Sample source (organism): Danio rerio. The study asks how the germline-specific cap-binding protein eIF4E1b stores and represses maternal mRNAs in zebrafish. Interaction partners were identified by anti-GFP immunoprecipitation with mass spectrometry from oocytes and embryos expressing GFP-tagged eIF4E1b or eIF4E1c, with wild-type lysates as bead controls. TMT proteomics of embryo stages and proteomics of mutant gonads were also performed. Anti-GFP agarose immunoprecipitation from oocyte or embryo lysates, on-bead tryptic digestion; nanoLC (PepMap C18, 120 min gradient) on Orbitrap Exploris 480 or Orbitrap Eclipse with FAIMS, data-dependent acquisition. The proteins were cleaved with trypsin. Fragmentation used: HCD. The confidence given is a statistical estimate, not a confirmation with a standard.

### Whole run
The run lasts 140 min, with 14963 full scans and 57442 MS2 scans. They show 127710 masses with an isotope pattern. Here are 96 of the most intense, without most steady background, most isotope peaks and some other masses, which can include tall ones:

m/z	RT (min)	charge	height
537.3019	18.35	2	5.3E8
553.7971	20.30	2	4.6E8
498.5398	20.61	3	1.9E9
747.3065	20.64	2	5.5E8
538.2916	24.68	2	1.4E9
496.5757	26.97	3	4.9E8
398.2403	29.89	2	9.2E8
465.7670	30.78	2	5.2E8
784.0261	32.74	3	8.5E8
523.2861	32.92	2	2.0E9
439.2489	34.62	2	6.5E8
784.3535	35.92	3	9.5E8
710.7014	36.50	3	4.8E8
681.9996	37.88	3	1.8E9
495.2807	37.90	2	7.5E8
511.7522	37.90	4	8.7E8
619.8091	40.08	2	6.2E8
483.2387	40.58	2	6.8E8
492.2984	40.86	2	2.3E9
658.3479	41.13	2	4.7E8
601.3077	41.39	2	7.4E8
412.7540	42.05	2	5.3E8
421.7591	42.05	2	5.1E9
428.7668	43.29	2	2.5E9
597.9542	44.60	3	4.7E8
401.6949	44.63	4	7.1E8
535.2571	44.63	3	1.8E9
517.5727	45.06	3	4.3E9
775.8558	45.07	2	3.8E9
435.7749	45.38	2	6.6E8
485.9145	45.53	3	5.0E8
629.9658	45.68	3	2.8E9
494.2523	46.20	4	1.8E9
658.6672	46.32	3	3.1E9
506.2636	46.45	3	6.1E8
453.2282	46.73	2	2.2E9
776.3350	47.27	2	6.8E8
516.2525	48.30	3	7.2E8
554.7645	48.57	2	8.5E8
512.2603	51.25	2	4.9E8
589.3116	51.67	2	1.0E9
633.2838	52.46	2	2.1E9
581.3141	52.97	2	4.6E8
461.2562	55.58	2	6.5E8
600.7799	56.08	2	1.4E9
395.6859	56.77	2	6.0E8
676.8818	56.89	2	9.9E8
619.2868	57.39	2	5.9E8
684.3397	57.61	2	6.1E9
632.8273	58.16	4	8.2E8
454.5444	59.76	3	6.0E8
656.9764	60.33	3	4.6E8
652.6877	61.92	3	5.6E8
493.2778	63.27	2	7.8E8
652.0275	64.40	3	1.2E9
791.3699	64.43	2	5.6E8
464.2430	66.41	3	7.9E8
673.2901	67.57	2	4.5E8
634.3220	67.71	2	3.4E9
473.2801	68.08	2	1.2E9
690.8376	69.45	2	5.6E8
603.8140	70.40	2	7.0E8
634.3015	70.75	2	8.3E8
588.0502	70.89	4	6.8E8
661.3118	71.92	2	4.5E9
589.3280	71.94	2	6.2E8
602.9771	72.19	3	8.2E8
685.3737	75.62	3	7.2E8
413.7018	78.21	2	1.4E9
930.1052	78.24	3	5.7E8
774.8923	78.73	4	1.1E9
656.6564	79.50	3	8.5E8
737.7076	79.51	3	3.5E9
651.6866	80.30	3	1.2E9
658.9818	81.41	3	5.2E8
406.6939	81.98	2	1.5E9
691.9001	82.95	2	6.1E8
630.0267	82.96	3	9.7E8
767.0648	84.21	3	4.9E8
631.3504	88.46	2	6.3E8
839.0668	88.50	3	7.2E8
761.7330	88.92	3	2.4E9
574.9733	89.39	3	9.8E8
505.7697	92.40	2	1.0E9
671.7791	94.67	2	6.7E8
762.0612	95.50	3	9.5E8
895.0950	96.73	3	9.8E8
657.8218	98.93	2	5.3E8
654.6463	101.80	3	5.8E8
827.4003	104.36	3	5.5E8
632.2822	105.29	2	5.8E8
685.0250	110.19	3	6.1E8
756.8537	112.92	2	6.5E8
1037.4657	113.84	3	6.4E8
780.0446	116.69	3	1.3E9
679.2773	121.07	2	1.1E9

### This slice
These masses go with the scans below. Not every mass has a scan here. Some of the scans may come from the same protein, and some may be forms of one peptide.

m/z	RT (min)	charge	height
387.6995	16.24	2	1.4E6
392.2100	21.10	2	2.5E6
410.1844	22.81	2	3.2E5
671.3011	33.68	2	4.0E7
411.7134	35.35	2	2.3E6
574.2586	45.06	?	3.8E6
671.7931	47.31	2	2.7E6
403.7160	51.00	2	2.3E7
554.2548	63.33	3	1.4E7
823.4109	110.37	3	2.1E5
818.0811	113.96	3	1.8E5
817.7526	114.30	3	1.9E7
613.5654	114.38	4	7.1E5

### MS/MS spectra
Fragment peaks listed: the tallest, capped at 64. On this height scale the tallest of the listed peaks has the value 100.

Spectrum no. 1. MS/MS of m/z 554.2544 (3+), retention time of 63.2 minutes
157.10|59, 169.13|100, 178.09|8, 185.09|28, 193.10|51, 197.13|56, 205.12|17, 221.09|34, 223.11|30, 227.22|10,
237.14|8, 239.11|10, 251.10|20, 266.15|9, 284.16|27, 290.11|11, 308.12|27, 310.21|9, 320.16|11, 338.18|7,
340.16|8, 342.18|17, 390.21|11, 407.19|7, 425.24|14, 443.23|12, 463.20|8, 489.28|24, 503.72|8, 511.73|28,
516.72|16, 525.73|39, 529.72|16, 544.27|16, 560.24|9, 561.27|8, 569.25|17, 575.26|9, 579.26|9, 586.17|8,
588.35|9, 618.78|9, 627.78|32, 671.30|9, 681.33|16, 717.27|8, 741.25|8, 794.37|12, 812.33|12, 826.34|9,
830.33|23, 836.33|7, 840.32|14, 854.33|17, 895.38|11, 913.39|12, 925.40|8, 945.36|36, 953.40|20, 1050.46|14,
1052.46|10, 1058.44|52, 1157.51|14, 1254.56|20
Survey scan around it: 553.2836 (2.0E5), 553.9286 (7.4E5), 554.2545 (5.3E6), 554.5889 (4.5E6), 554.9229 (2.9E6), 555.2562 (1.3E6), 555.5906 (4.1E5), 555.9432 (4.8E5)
Proposed peptide: unassigned

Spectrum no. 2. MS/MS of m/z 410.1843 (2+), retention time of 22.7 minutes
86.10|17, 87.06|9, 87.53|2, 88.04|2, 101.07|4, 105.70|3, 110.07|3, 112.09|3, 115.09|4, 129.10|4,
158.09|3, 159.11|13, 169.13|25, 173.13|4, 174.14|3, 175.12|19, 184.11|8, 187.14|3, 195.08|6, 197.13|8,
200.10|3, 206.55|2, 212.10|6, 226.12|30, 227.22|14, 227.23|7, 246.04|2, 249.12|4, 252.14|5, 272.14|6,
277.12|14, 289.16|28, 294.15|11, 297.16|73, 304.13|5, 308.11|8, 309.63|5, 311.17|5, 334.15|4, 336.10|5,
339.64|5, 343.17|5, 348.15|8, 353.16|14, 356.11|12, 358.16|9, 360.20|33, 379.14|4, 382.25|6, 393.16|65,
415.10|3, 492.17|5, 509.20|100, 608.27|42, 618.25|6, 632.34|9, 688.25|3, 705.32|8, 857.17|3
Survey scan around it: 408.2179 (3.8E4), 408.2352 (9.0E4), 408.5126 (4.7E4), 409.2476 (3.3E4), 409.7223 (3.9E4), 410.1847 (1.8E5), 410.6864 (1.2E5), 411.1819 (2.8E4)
Proposed peptide: NPVC[+45.9877]ANR
Match confidence: good
Source protein: DNA replication licensing factor MCM6 (mcm6l, Q4V9J1)
What each peak is:
86.10|17 <?>, 87.06|9 <a1+>, 87.53|2 <?>, 88.04|2 <?>, 101.07|4 <?>, 105.70|3 <?>, 110.07|3 <?>, 112.09|3 <imm. R-NH3>, 115.09|4 <?>, 129.10|4 <?>,
158.09|3 <y1-NH3+>, 159.11|13 <?>, 169.13|25 <int PV-CO>, 173.13|4 <?>, 174.14|3 <?>, 175.12|19 <y1+>, 184.11|8 <a2+>, 187.14|3 <?>, 195.08|6 <b2-NH3+>, 197.13|8 <int PV>,
200.10|3 <?>, 206.55|2 <?>, 212.10|6 <b2+>, 226.12|30 <?>, 227.22|14 <?>, 227.23|7 <?>, 246.04|2 <?>, 249.12|4 <?>, 252.14|5 <?>, 272.14|6 <y2-NH3+>,
277.12|14 <?>, 289.16|28 <y2+>, 294.15|11 <b3-NH3+>, 297.16|73 <?>, 304.13|5 <?>, 308.11|8 <?>, 309.63|5 <?>, 311.17|5 <b3+>, 334.15|4 <?>, 336.10|5 <?>,
339.64|5 <?>, 343.17|5 <y3-NH3+>, 348.15|8 <?>, 353.16|14 <y6++>, 356.11|12 <?>, 358.16|9 <?>, 360.20|33 <y3+>, 379.14|4 <?>, 382.25|6 <?>, 393.16|65 <?>,
415.10|3 <?>, 492.17|5 <y4-NH3+>, 509.20|100 <y4+>, 608.27|42 <y5+>, 618.25|6 <?>, 632.34|9 <?>, 688.25|3 <?>, 705.32|8 <y6+>, 857.17|3 <?>

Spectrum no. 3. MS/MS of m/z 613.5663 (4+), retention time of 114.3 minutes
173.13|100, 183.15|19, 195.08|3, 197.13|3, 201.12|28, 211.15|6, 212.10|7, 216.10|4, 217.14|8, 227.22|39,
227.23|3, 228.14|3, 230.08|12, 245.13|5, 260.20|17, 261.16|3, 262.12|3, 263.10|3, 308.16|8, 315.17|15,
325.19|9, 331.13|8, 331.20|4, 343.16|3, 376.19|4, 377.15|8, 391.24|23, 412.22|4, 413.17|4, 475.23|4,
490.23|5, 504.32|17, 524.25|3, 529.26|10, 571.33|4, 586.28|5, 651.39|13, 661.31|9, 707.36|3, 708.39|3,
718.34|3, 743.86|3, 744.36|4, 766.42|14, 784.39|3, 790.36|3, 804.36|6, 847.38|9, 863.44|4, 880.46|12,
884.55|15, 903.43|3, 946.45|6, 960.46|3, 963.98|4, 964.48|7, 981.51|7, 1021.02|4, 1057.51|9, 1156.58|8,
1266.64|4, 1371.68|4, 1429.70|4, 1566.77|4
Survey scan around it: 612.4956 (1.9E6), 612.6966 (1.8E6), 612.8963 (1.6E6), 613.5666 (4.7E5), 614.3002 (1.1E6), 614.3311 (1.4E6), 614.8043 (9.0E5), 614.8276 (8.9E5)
Proposed peptide: SINPLGGFVHYGEVTNDFLMLK
Match confidence: firm
Source protein: Large ribosomal subunit protein uL3 (rpl3, A0A2R8Q924)
What each peak is:
173.13|100 <a2+>, 183.15|19 <int PL-CO>, 195.08|3 <?>, 197.13|3 <?>, 201.12|28 <b2+>, 211.15|6 <int PL>, 212.10|7 <int NP>, 216.10|4 <int TN>, 217.14|8 <int LM-CO>, 227.22|39 <?>,
227.23|3 <?>, 228.14|3 <int IN>, 230.08|12 <int ND>, 245.13|5 <int LM>, 260.20|17 <y2+>, 261.16|3 <int FL>, 262.12|3 <int GGF>, 263.10|3 <int DF>, 308.16|8 <?>, 315.17|15 <b3+>,
325.19|9 <int INP>, 331.13|8 <int TND>, 331.20|4 <?>, 343.16|3 <?>, 376.19|4 <int DFL>, 377.15|8 <int NDF>, 391.24|23 <y3+>, 412.22|4 <b4+>, 413.17|4 <?>, 475.23|4 <?>,
490.23|5 <int NDFL>, 504.32|17 <y4+>, 524.25|3 <?>, 529.26|10 <?>, 571.33|4 <int PLGGFV>, 586.28|5 <?>, 651.39|13 <y5+>, 661.31|9 <?>, 707.36|3 <?>, 708.39|3 <?>,
718.34|3 <?>, 743.86|3 <?>, 744.36|4 <?>, 766.42|14 <y6+>, 784.39|3 <?>, 790.36|3 <?>, 804.36|6 <?>, 847.38|9 <?>, 863.44|4 <y7-NH3+>, 880.46|12 <y7+>,
884.55|15 <?>, 903.43|3 <?>, 946.45|6 <?>, 960.46|3 <?>, 963.98|4 <y17++>, 964.48|7 <y8-NH3+>, 981.51|7 <y8+>, 1021.02|4 <?>, 1057.51|9 <?>, 1156.58|8 <?>,
1266.64|4 <y11+>, 1371.68|4 <b13+>, 1429.70|4 <y12+>, 1566.77|4 <y13+>

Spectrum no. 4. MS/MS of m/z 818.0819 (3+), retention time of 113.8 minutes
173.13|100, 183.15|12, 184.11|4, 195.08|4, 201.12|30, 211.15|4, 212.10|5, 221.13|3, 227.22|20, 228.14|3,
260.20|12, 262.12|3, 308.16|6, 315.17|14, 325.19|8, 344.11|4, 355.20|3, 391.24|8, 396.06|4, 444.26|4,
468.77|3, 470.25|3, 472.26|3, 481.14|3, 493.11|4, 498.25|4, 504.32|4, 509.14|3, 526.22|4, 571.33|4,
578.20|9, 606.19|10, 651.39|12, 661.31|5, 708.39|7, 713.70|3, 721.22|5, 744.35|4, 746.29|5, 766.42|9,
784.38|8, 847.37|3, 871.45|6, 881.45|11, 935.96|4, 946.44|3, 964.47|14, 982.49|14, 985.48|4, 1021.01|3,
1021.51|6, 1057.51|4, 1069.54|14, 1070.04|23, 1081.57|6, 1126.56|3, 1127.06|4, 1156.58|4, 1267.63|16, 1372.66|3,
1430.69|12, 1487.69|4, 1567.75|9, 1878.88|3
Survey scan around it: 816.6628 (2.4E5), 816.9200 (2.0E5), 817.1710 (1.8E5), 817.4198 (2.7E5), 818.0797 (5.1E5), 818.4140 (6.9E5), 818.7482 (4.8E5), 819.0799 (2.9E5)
Compared with scan 3, the neutral mass is about 0.99 Da heavier. Recurring here: that scan's b2+, b3+, y2+, y3+, y4+, y5+ and y6+. Shifted by that mass: that scan's y7+ to 881.45, y8+ to 982.49, y11+ to 1267.63, y12+ to 1430.69, y13+ to 1567.75.
Proposed peptide: SINPLGGFVHYGEVTN[+0.9840]DFLMLK
Match confidence: firm
Source protein: Large ribosomal subunit protein uL3 (rpl3, A0A2R8Q924)
What each peak is:
173.13|100 <a2+>, 183.15|12 <int PL-CO>, 184.11|4 <int NP-CO>, 195.08|4 <?>, 201.12|30 <b2+>, 211.15|4 <int PL>, 212.10|5 <int NP>, 221.13|3 <?>, 227.22|20 <?>, 228.14|3 <int IN>,
260.20|12 <y2+>, 262.12|3 <int GGF>, 308.16|6 <?>, 315.17|14 <b3+>, 325.19|8 <int INP>, 344.11|4 <?>, 355.20|3 <?>, 391.24|8 <y3+>, 396.06|4 <?>, 444.26|4 <?>,
468.77|3 <?>, 470.25|3 <?>, 472.26|3 <int PLGGF>, 481.14|3 <?>, 493.11|4 <?>, 498.25|4 <?>, 504.32|4 <y4+>, 509.14|3 <?>, 526.22|4 <?>, 571.33|4 <int PLGGFV>,
578.20|9 <?>, 606.19|10 <?>, 651.39|12 <y5+>, 661.31|5 <?>, 708.39|7 <?>, 713.70|3 <?>, 721.22|5 <?>, 744.35|4 <?>, 746.29|5 <?>, 766.42|9 <y6+>,
784.38|8 <y13++>, 847.37|3 <?>, 871.45|6 <?>, 881.45|11 <y7+>, 935.96|4 <y16++>, 946.44|3 <?>, 964.47|14 <y17++>, 982.49|14 <y8+>, 985.48|4 <?>, 1021.01|3 <y18++>,
1021.51|6 <y18++ isotope>, 1057.51|4 <?>, 1069.54|14 <y19++>, 1070.04|23 <y19++ isotope>, 1081.57|6 <y9+>, 1126.56|3 <y20++>, 1127.06|4 <y20++ isotope>, 1156.58|4 <?>, 1267.63|16 <y11+>, 1372.66|3 <?>,
1430.69|12 <y12+>, 1487.69|4 <?>, 1567.75|9 <y13+>, 1878.88|3 <?>

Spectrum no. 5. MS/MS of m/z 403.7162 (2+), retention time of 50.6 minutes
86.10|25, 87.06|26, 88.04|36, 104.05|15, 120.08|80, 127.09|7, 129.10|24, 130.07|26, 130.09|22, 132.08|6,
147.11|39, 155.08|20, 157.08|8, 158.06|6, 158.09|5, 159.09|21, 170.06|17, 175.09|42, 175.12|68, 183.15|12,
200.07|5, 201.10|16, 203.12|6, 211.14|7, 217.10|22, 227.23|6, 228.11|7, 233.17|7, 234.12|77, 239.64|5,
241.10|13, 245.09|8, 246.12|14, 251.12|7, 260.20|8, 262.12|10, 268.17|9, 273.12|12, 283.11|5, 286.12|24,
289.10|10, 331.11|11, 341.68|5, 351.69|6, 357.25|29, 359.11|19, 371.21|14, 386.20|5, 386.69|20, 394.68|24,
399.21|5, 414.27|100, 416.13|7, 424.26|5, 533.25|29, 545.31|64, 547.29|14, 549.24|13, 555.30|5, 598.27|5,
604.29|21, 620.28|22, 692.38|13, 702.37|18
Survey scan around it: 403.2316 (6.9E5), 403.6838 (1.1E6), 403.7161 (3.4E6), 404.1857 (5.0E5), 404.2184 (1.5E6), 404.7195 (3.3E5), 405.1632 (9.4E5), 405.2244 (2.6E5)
Proposed peptide: NFMGPLK
Match confidence: firm
Source protein: Large ribosomal subunit protein uL3 (rpl3, A0A2R8Q924)
What each peak is:
86.10|25 <imm. L/I>, 87.06|26 <a1+>, 88.04|36 <?>, 104.05|15 <imm. M>, 120.08|80 <imm. F>, 127.09|7 <int GP-CO>, 129.10|24 <y1-H2O+>, 130.07|26 <?>, 130.09|22 <y1-NH3+>, 132.08|6 <?>,
147.11|39 <y1+>, 155.08|20 <int GP>, 157.08|8 <?>, 158.06|6 <?>, 158.09|5 <?>, 159.09|21 <?>, 170.06|17 <?>, 175.09|42 <?>, 175.12|68 <?>, 183.15|12 <int PL-CO>,
200.07|5 <?>, 201.10|16 <?>, 203.12|6 <?>, 211.14|7 <int PL>, 217.10|22 <?>, 227.23|6 <?>, 228.11|7 <?>, 233.17|7 <?>, 234.12|77 <a2+>, 239.64|5 <?>,
241.10|13 <?>, 245.09|8 <b2-NH3+>, 246.12|14 <?>, 251.12|7 <?>, 260.20|8 <y2+>, 262.12|10 <b2+>, 268.17|9 <int GPL>, 273.12|12 <?>, 283.11|5 <?>, 286.12|24 <int MGP>,
289.10|10 <?>, 331.11|11 <?>, 341.68|5 <?>, 351.69|6 <?>, 357.25|29 <y3+>, 359.11|19 <?>, 371.21|14 <?>, 386.20|5 <?>, 386.69|20 <?>, 394.68|24 <?>,
399.21|5 <int MGPL>, 414.27|100 <y4+>, 416.13|7 <?>, 424.26|5 <?>, 533.25|29 <?>, 545.31|64 <y5+>, 547.29|14 <?>, 549.24|13 <?>, 555.30|5 <?>, 598.27|5 <?>,
604.29|21 <?>, 620.28|22 <?>, 692.38|13 <y6+>, 702.37|18 <?>

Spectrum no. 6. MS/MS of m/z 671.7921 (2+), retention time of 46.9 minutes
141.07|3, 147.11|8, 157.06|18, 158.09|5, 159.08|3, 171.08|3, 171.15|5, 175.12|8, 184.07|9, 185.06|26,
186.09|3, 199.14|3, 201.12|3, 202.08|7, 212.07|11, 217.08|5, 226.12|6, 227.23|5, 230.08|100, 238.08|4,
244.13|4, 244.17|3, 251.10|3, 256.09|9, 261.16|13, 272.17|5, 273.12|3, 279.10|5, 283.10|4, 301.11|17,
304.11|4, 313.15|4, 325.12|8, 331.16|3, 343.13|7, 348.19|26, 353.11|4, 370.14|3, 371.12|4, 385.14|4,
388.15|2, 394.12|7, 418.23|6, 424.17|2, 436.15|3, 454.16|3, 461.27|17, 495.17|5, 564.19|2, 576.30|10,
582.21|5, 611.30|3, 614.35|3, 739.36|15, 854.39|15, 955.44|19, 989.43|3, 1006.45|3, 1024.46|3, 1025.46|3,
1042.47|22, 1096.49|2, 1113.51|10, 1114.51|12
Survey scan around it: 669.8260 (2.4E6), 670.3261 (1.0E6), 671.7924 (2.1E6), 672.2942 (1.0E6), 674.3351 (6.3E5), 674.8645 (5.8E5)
Proposed peptide: N[+0.9840]NASTDYDLSNK
Match confidence: tentative
Alternative assignments: NN[+0.9840]ASTDYDLSNK, tentative
Positional isomers that this scan does not fully resolve.
Source protein: Large ribosomal subunit protein uL3 (rpl3, A0A2R8Q924)
What each peak is for the first candidate:
141.07|3 <int AS-H2O>, 147.11|8 <y1+>, 157.06|18 <?>, 158.09|5 <int NA-CO>, 159.08|3 <int AS>, 171.08|3 <?>, 171.15|5 <?>, 175.12|8 <?>, 184.07|9 <?>, 185.06|26 <?>,
186.09|3 <int NA>, 199.14|3 <?>, 201.12|3 <int LS>, 202.08|7 <a2+>, 212.07|11 <b2-H2O+>, 217.08|5 <int TD>, 226.12|6 <?>, 227.23|5 <?>, 230.08|100 <b2+>, 238.08|4 <?>,
244.13|4 <y2-NH3+>, 244.17|3 <?>, 251.10|3 <int DY-CO>, 256.09|9 <?>, 261.16|13 <y2+>, 272.17|5 <?>, 273.12|3 <a3+>, 279.10|5 <int DY>, 283.10|4 <b3-H2O+>, 301.11|17 <b3+>,
304.11|4 <int STD>, 313.15|4 <?>, 325.12|8 <?>, 331.16|3 <y3-NH3+>, 343.13|7 <?>, 348.19|26 <y3+>, 353.11|4 <?>, 370.14|3 <b4-H2O+>, 371.12|4 <b4-NH3+>, 385.14|4 <?>,
388.15|2 <b4+>, 394.12|7 <int DYD>, 418.23|6 <?>, 424.17|2 <?>, 436.15|3 <?>, 454.16|3 <?>, 461.27|17 <y4+>, 495.17|5 <int TDYD>, 564.19|2 <?>, 576.30|10 <y5+>,
582.21|5 <?>, 611.30|3 <?>, 614.35|3 <?>, 739.36|15 <y6+>, 854.39|15 <y7+>, 955.44|19 <y8+>, 989.43|3 <?>, 1006.45|3 <?>, 1024.46|3 <y9-H2O+>, 1025.46|3 <y9-H2O+ isotope>,
1042.47|22 <y9+>, 1096.49|2 <y10-NH3+>, 1113.51|10 <y10+>, 1114.51|12 <y10+ isotope>

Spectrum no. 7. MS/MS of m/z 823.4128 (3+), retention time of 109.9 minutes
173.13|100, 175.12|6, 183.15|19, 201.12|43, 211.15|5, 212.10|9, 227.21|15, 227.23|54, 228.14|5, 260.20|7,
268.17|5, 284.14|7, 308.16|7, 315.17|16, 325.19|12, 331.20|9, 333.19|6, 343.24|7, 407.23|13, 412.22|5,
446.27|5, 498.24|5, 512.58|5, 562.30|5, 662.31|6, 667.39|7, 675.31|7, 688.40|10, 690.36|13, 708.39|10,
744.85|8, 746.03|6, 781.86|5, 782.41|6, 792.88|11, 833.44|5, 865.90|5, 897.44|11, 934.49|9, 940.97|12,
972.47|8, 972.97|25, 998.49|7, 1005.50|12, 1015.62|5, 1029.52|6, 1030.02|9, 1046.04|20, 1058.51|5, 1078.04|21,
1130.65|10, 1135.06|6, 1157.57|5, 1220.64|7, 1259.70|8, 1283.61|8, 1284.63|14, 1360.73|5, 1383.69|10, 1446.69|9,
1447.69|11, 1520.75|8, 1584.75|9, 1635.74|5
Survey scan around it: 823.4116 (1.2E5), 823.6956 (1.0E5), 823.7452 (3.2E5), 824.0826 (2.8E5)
Compared with scan 4, the neutral mass is about 15.99 Da heavier. Shared peaks include that scan's b2+, b3+ and y2+. Shifted by that mass: that scan's y3+ to 407.23, y5+ to 667.39, y6+ to 782.41, y7+ to 897.44, y8+ to 998.49.
Proposed peptide: SINPLGGFVHYGEVTN[+0.9840]DFLM[+15.9949]LK
Match confidence: firm
Source protein: Large ribosomal subunit protein uL3 (rpl3, A0A2R8Q924)
What each peak is:
173.13|100 <a2+>, 175.12|6 <?>, 183.15|19 <?>, 201.12|43 <b2+>, 211.15|5 <?>, 212.10|9 <?>, 227.21|15 <?>, 227.23|54 <?>, 228.14|5 <int LGG>, 260.20|7 <y2+>,
268.17|5 <int PLG>, 284.14|7 <?>, 308.16|7 <?>, 315.17|16 <b3+>, 325.19|12 <int INP>, 331.20|9 <?>, 333.19|6 <?>, 343.24|7 <y3-CH4SO+>, 407.23|13 <y3+>, 412.22|5 <b4+>,
446.27|5 <?>, 498.24|5 <?>, 512.58|5 <?>, 562.30|5 <?>, 662.31|6 <?>, 667.39|7 <y5+>, 675.31|7 <?>, 688.40|10 <?>, 690.36|13 <?>, 708.39|10 <?>,
744.85|8 <?>, 746.03|6 <?>, 781.86|5 <?>, 782.41|6 <y6+>, 792.88|11 <?>, 833.44|5 <y7-CH4SO+>, 865.90|5 <?>, 897.44|11 <y7+>, 934.49|9 <y8-CH4SO+>, 940.97|12 <?>,
972.47|8 <y17++>, 972.97|25 <?>, 998.49|7 <y8+>, 1005.50|12 <?>, 1015.62|5 <?>, 1029.52|6 <?>, 1030.02|9 <?>, 1046.04|20 <?>, 1058.51|5 <?>, 1078.04|21 <?>,
1130.65|10 <?>, 1135.06|6 <?>, 1157.57|5 <?>, 1220.64|7 <?>, 1259.70|8 <?>, 1283.61|8 <y11+>, 1284.63|14 <?>, 1360.73|5 <?>, 1383.69|10 <?>, 1446.69|9 <y12+>,
1447.69|11 <y12+ isotope>, 1520.75|8 <?>, 1584.75|9 <?>, 1635.74|5 <?>

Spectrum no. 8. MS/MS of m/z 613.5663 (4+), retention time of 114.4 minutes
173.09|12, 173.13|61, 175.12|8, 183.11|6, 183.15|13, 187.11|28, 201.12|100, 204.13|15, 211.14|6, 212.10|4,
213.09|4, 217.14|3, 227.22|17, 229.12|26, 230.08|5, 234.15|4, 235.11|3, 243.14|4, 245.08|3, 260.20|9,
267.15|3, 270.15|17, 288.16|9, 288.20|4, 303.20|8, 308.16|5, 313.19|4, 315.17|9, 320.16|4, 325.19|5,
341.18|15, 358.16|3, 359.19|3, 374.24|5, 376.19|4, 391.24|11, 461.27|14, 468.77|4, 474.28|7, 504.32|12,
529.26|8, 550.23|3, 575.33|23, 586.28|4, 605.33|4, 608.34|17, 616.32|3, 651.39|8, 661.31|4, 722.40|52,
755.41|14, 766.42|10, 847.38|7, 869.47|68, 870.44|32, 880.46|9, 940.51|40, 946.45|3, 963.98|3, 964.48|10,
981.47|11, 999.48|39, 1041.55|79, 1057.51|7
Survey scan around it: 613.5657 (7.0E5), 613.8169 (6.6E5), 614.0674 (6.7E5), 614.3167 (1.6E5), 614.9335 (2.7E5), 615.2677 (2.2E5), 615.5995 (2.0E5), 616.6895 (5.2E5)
The same precursor as scan 3 and at about the same time. Shared peaks include that scan's b3+, y2+, y3+, y4+, y5+, y6+, y7+ and y17++.
Proposed peptide: SINPLGGFVHYGEVTNDFLMLK
Match confidence: good
Source protein: Large ribosomal subunit protein uL3 (rpl3, A0A2R8Q924)
What each peak is:
173.09|12 <?>, 173.13|61 <a2+>, 175.12|8 <?>, 183.11|6 <b2-H2O+>, 183.15|13 <?>, 187.11|28 <?>, 201.12|100 <b2+>, 204.13|15 <?>, 211.14|6 <?>, 212.10|4 <?>,
213.09|4 <?>, 217.14|3 <?>, 227.22|17 <?>, 229.12|26 <?>, 230.08|5 <?>, 234.15|4 <?>, 235.11|3 <?>, 243.14|4 <?>, 245.08|3 <?>, 260.20|9 <y2+>,
267.15|3 <?>, 270.15|17 <?>, 288.16|9 <?>, 288.20|4 <?>, 303.20|8 <?>, 308.16|5 <?>, 313.19|4 <?>, 315.17|9 <b3+>, 320.16|4 <?>, 325.19|5 <int INP>,
341.18|15 <?>, 358.16|3 <?>, 359.19|3 <?>, 374.24|5 <?>, 376.19|4 <int DFL>, 391.24|11 <y3+>, 461.27|14 <?>, 468.77|4 <?>, 474.28|7 <?>, 504.32|12 <y4+>,
529.26|8 <?>, 550.23|3 <?>, 575.33|23 <?>, 586.28|4 <?>, 605.33|4 <?>, 608.34|17 <?>, 616.32|3 <?>, 651.39|8 <y5+>, 661.31|4 <?>, 722.40|52 <?>,
755.41|14 <?>, 766.42|10 <y6+>, 847.38|7 <?>, 869.47|68 <?>, 870.44|32 <?>, 880.46|9 <y7+>, 940.51|40 <?>, 946.45|3 <?>, 963.98|3 <y17++>, 964.48|10 <y8-NH3+>,
981.47|11 <?>, 999.48|39 <?>, 1041.55|79 <?>, 1057.51|7 <?>
Probably co-isolated: DLEDFFSAVGK/2 at m/z 614.30, with y2+ (204.13) | b2+ (229.12) | y3+ (303.20) | b3+ (358.16) | y4+ (374.24) | y5+ (461.27) | y6+ (608.34) | y7+ (755.41) | y8+ (870.44) | y9+ (999.48)

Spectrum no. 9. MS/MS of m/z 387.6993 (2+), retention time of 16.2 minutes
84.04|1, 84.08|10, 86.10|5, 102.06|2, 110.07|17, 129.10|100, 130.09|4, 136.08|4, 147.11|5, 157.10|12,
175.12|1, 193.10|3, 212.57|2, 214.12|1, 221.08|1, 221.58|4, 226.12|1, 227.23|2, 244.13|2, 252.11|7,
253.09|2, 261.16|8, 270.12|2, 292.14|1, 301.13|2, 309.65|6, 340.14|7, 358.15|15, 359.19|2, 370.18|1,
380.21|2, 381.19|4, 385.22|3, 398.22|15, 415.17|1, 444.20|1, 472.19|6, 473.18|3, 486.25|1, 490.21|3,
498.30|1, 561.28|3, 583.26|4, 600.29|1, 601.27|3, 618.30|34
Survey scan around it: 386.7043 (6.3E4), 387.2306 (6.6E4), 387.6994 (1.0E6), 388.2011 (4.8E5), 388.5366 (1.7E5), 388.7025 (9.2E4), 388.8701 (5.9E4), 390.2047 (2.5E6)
Proposed peptide: GVGYHNK
Match confidence: firm
Source protein: Large ribosomal subunit protein uL3 (rpl3, A0A2R8Q924)
What each peak is:
84.04|1 <?>, 84.08|10 <imm. K-NH3>, 86.10|5 <?>, 102.06|2 <?>, 110.07|17 <imm. H>, 129.10|100 <a2+>, 130.09|4 <y1-NH3+>, 136.08|4 <imm. Y>, 147.11|5 <y1+>, 157.10|12 <b2+>,
175.12|1 <?>, 193.10|3 <?>, 212.57|2 <?>, 214.12|1 <b3+>, 221.08|1 <?>, 221.58|4 <?>, 226.12|1 <?>, 227.23|2 <?>, 244.13|2 <y2-NH3+>, 252.11|7 <int HN>,
253.09|2 <?>, 261.16|8 <y2+>, 270.12|2 <?>, 292.14|1 <?>, 301.13|2 <int YH>, 309.65|6 <y5++>, 340.14|7 <?>, 358.15|15 <int GYH>, 359.19|2 <y6++>, 370.18|1 <?>,
380.21|2 <y3-H2O+>, 381.19|4 <y3-NH3+>, 385.22|3 <?>, 398.22|15 <y3+>, 415.17|1 <int YHN>, 444.20|1 <?>, 472.19|6 <int GYHN>, 473.18|3 <?>, 486.25|1 <?>, 490.21|3 <?>,
498.30|1 <?>, 561.28|3 <y4+>, 583.26|4 <?>, 600.29|1 <?>, 601.27|3 <y5-NH3+>, 618.30|34 <y5+>

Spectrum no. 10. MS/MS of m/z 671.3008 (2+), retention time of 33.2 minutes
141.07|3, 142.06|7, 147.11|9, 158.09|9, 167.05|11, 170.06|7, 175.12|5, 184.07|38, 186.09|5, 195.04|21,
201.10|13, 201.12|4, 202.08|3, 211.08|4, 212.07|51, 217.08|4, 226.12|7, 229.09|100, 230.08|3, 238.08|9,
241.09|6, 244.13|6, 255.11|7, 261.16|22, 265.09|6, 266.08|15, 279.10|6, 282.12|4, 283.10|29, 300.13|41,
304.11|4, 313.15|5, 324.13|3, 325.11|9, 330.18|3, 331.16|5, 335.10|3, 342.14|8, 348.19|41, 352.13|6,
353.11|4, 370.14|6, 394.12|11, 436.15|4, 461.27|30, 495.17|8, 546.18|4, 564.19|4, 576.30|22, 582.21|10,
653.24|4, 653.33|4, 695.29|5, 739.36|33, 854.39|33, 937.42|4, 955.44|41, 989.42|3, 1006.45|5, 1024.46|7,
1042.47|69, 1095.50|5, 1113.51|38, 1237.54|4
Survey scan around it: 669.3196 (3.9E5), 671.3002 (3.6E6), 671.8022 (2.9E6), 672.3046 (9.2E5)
Proposed peptide: NNASTDYDLSNK
Match confidence: firm
Source protein: Large ribosomal subunit protein uL3 (rpl3, A0A2R8Q924)
What each peak is:
141.07|3 <?>, 142.06|7 <?>, 147.11|9 <y1+>, 158.09|9 <int NA-CO>, 167.05|11 <?>, 170.06|7 <?>, 175.12|5 <?>, 184.07|38 <int SN-H2O>, 186.09|5 <int NA>, 195.04|21 <?>,
201.10|13 <a2+>, 201.12|4 <int LS>, 202.08|3 <int SN>, 211.08|4 <b2-H2O+>, 212.07|51 <b2-NH3+>, 217.08|4 <int TD>, 226.12|7 <?>, 229.09|100 <b2+>, 230.08|3 <?>, 238.08|9 <?>,
241.09|6 <?>, 244.13|6 <y2-NH3+>, 255.11|7 <?>, 261.16|22 <y2+>, 265.09|6 <?>, 266.08|15 <?>, 279.10|6 <int DY>, 282.12|4 <b3-H2O+>, 283.10|29 <b3-NH3+>, 300.13|41 <b3+>,
304.11|4 <int STD>, 313.15|5 <?>, 324.13|3 <?>, 325.11|9 <?>, 330.18|3 <y3-H2O+>, 331.16|5 <y3-NH3+>, 335.10|3 <?>, 342.14|8 <?>, 348.19|41 <y3+>, 352.13|6 <?>,
353.11|4 <?>, 370.14|6 <b4-NH3+>, 394.12|11 <int DYD>, 436.15|4 <?>, 461.27|30 <y4+>, 495.17|8 <int TDYD>, 546.18|4 <?>, 564.19|4 <?>, 576.30|22 <y5+>, 582.21|10 <?>,
653.24|4 <?>, 653.33|4 <?>, 695.29|5 <?>, 739.36|33 <y6+>, 854.39|33 <y7+>, 937.42|4 <y8-H2O+>, 955.44|41 <y8+>, 989.42|3 <?>, 1006.45|5 <?>, 1024.46|7 <y9-H2O+>,
1042.47|69 <y9+>, 1095.50|5 <y10-H2O+>, 1113.51|38 <y10+>, 1237.54|4 <?>

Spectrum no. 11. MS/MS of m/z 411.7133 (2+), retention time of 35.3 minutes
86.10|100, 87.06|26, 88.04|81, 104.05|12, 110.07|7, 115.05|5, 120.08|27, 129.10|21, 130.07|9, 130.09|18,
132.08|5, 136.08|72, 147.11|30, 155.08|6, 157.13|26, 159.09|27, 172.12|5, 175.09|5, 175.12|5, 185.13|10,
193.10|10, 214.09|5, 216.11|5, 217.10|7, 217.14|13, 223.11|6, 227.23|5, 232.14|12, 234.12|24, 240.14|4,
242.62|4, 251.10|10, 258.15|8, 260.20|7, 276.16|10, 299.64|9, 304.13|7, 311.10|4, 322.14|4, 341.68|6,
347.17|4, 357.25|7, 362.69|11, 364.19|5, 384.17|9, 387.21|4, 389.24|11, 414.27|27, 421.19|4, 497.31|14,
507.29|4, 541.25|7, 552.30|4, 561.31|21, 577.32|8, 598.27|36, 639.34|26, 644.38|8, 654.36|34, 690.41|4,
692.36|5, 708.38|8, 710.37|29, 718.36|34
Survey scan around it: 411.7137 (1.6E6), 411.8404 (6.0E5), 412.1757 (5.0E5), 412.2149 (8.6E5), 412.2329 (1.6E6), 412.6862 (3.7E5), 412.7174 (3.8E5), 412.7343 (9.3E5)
Compared with scan 5, this peptide measures about 15.99 Da heavier. The peaks in common include scan 5's y1+, y2+, y3+ and y4+. Moved by the same mass: scan 5's y5+ to 561.31, y6+ to 708.38.
Proposed peptide: NFM[+15.9949]GPLK
Match confidence: firm
Source protein: Large ribosomal subunit protein uL3 (rpl3, A0A2R8Q924)
What each peak is:
86.10|100 <imm. L/I>, 87.06|26 <a1+>, 88.04|81 <?>, 104.05|12 <imm. M>, 110.07|7 <?>, 115.05|5 <?>, 120.08|27 <imm. F>, 129.10|21 <y1-H2O+>, 130.07|9 <?>, 130.09|18 <y1-NH3+>,
132.08|5 <?>, 136.08|72 <?>, 147.11|30 <y1+>, 155.08|6 <?>, 157.13|26 <?>, 159.09|27 <?>, 172.12|5 <?>, 175.09|5 <?>, 175.12|5 <?>, 185.13|10 <?>,
193.10|10 <?>, 214.09|5 <?>, 216.11|5 <?>, 217.10|7 <?>, 217.14|13 <?>, 223.11|6 <?>, 227.23|5 <?>, 232.14|12 <?>, 234.12|24 <a2+>, 240.14|4 <?>,
242.62|4 <?>, 251.10|10 <?>, 258.15|8 <?>, 260.20|7 <y2+>, 276.16|10 <?>, 299.64|9 <?>, 304.13|7 <?>, 311.10|4 <?>, 322.14|4 <?>, 341.68|6 <?>,
347.17|4 <?>, 357.25|7 <y3+>, 362.69|11 <?>, 364.19|5 <?>, 384.17|9 <?>, 387.21|4 <?>, 389.24|11 <?>, 414.27|27 <y4+>, 421.19|4 <?>, 497.31|14 <y5-CH4SO+>,
507.29|4 <?>, 541.25|7 <?>, 552.30|4 <?>, 561.31|21 <y5+>, 577.32|8 <?>, 598.27|36 <?>, 639.34|26 <?>, 644.38|8 <y6-CH4SO+>, 654.36|34 <?>, 690.41|4 <?>,
692.36|5 <?>, 708.38|8 <y6+>, 710.37|29 <?>, 718.36|34 <?>

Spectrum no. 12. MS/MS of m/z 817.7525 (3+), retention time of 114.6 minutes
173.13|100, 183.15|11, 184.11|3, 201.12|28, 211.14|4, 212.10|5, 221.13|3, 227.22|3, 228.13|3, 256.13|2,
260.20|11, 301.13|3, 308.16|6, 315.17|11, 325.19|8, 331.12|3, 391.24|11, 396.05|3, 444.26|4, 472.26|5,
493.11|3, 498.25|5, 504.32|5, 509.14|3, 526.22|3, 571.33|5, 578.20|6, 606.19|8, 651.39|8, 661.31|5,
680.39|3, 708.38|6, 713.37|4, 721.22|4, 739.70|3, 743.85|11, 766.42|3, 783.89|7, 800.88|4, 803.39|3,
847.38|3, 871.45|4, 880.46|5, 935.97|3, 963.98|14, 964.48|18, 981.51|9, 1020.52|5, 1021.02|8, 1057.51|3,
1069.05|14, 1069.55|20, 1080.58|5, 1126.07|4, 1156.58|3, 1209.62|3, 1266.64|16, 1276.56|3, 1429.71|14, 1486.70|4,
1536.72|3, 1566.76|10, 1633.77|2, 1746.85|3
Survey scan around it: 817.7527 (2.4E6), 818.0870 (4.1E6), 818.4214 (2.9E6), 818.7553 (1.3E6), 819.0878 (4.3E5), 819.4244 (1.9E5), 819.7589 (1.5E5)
Same neutral mass as scan 3, in a different charge state and at about the same time. Shared peaks include scan 3's y5+, y6+, y7+, y8+, y11+, y12+, y13+ and y17++.
Proposed peptide: SINPLGGFVHYGEVTNDFLMLK
Match confidence: firm
Source protein: Large ribosomal subunit protein uL3 (rpl3, A0A2R8Q924)
What each peak is:
173.13|100 <a2+>, 183.15|11 <int PL-CO>, 184.11|3 <int NP-CO>, 201.12|28 <b2+>, 211.14|4 <int PL>, 212.10|5 <int NP>, 221.13|3 <?>, 227.22|3 <?>, 228.13|3 <int IN>, 256.13|2 <?>,
260.20|11 <y2+>, 301.13|3 <int HY>, 308.16|6 <?>, 315.17|11 <b3+>, 325.19|8 <int INP>, 331.12|3 <int TND>, 391.24|11 <y3+>, 396.05|3 <?>, 444.26|4 <?>, 472.26|5 <int PLGGF>,
493.11|3 <?>, 498.25|5 <?>, 504.32|5 <y4+>, 509.14|3 <?>, 526.22|3 <?>, 571.33|5 <int PLGGFV>, 578.20|6 <?>, 606.19|8 <?>, 651.39|8 <y5+>, 661.31|5 <?>,
680.39|3 <?>, 708.38|6 <?>, 713.37|4 <?>, 721.22|4 <?>, 739.70|3 <?>, 743.85|11 <?>, 766.42|3 <y6+>, 783.89|7 <y13++>, 800.88|4 <?>, 803.39|3 <?>,
847.38|3 <?>, 871.45|4 <?>, 880.46|5 <y7+>, 935.97|3 <?>, 963.98|14 <y17++>, 964.48|18 <y8-NH3+>, 981.51|9 <y8+>, 1020.52|5 <y18++>, 1021.02|8 <y18++ isotope>, 1057.51|3 <?>,
1069.05|14 <y19++>, 1069.55|20 <y19++ isotope>, 1080.58|5 <y9+>, 1126.07|4 <y20++>, 1156.58|3 <?>, 1209.62|3 <y10+>, 1266.64|16 <y11+>, 1276.56|3 <?>, 1429.71|14 <y12+>, 1486.70|4 <?>,
1536.72|3 <?>, 1566.76|10 <y13+>, 1633.77|2 <?>, 1746.85|3 <?>

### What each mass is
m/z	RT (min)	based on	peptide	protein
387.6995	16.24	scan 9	GVGYHNK	rpl3
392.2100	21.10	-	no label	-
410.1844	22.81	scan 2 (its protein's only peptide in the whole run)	NPVC[+45.9877]ANR	mcm6l (rests on one peptide)
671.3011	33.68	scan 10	NNASTDYDLSNK	rpl3
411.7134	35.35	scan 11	NFM[+15.9949]GPLK	rpl3
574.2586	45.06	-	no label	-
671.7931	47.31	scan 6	N[+0.9840]NASTDYDLSNK (site uncertain)	rpl3
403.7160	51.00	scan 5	NFMGPLK	rpl3
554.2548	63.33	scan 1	no label	-
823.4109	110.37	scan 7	SINPLGGFVHYGEVTN[+0.9840]DFLM[+15.9949]LK	rpl3
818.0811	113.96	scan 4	SINPLGGFVHYGEVTN[+0.9840]DFLMLK	rpl3
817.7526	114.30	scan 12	SINPLGGFVHYGEVTNDFLMLK	rpl3
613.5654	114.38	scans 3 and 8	SINPLGGFVHYGEVTNDFLMLK	rpl3

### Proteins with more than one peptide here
- Scans 3, 4, 5, 6, 7, 8, 9, 10, 11 and 12: 4 peptides of Large ribosomal subunit protein uL3 (rpl3, A0A2R8Q924). These scans cover residues 288-294, 301-334 and 387-393 of its 403 residues.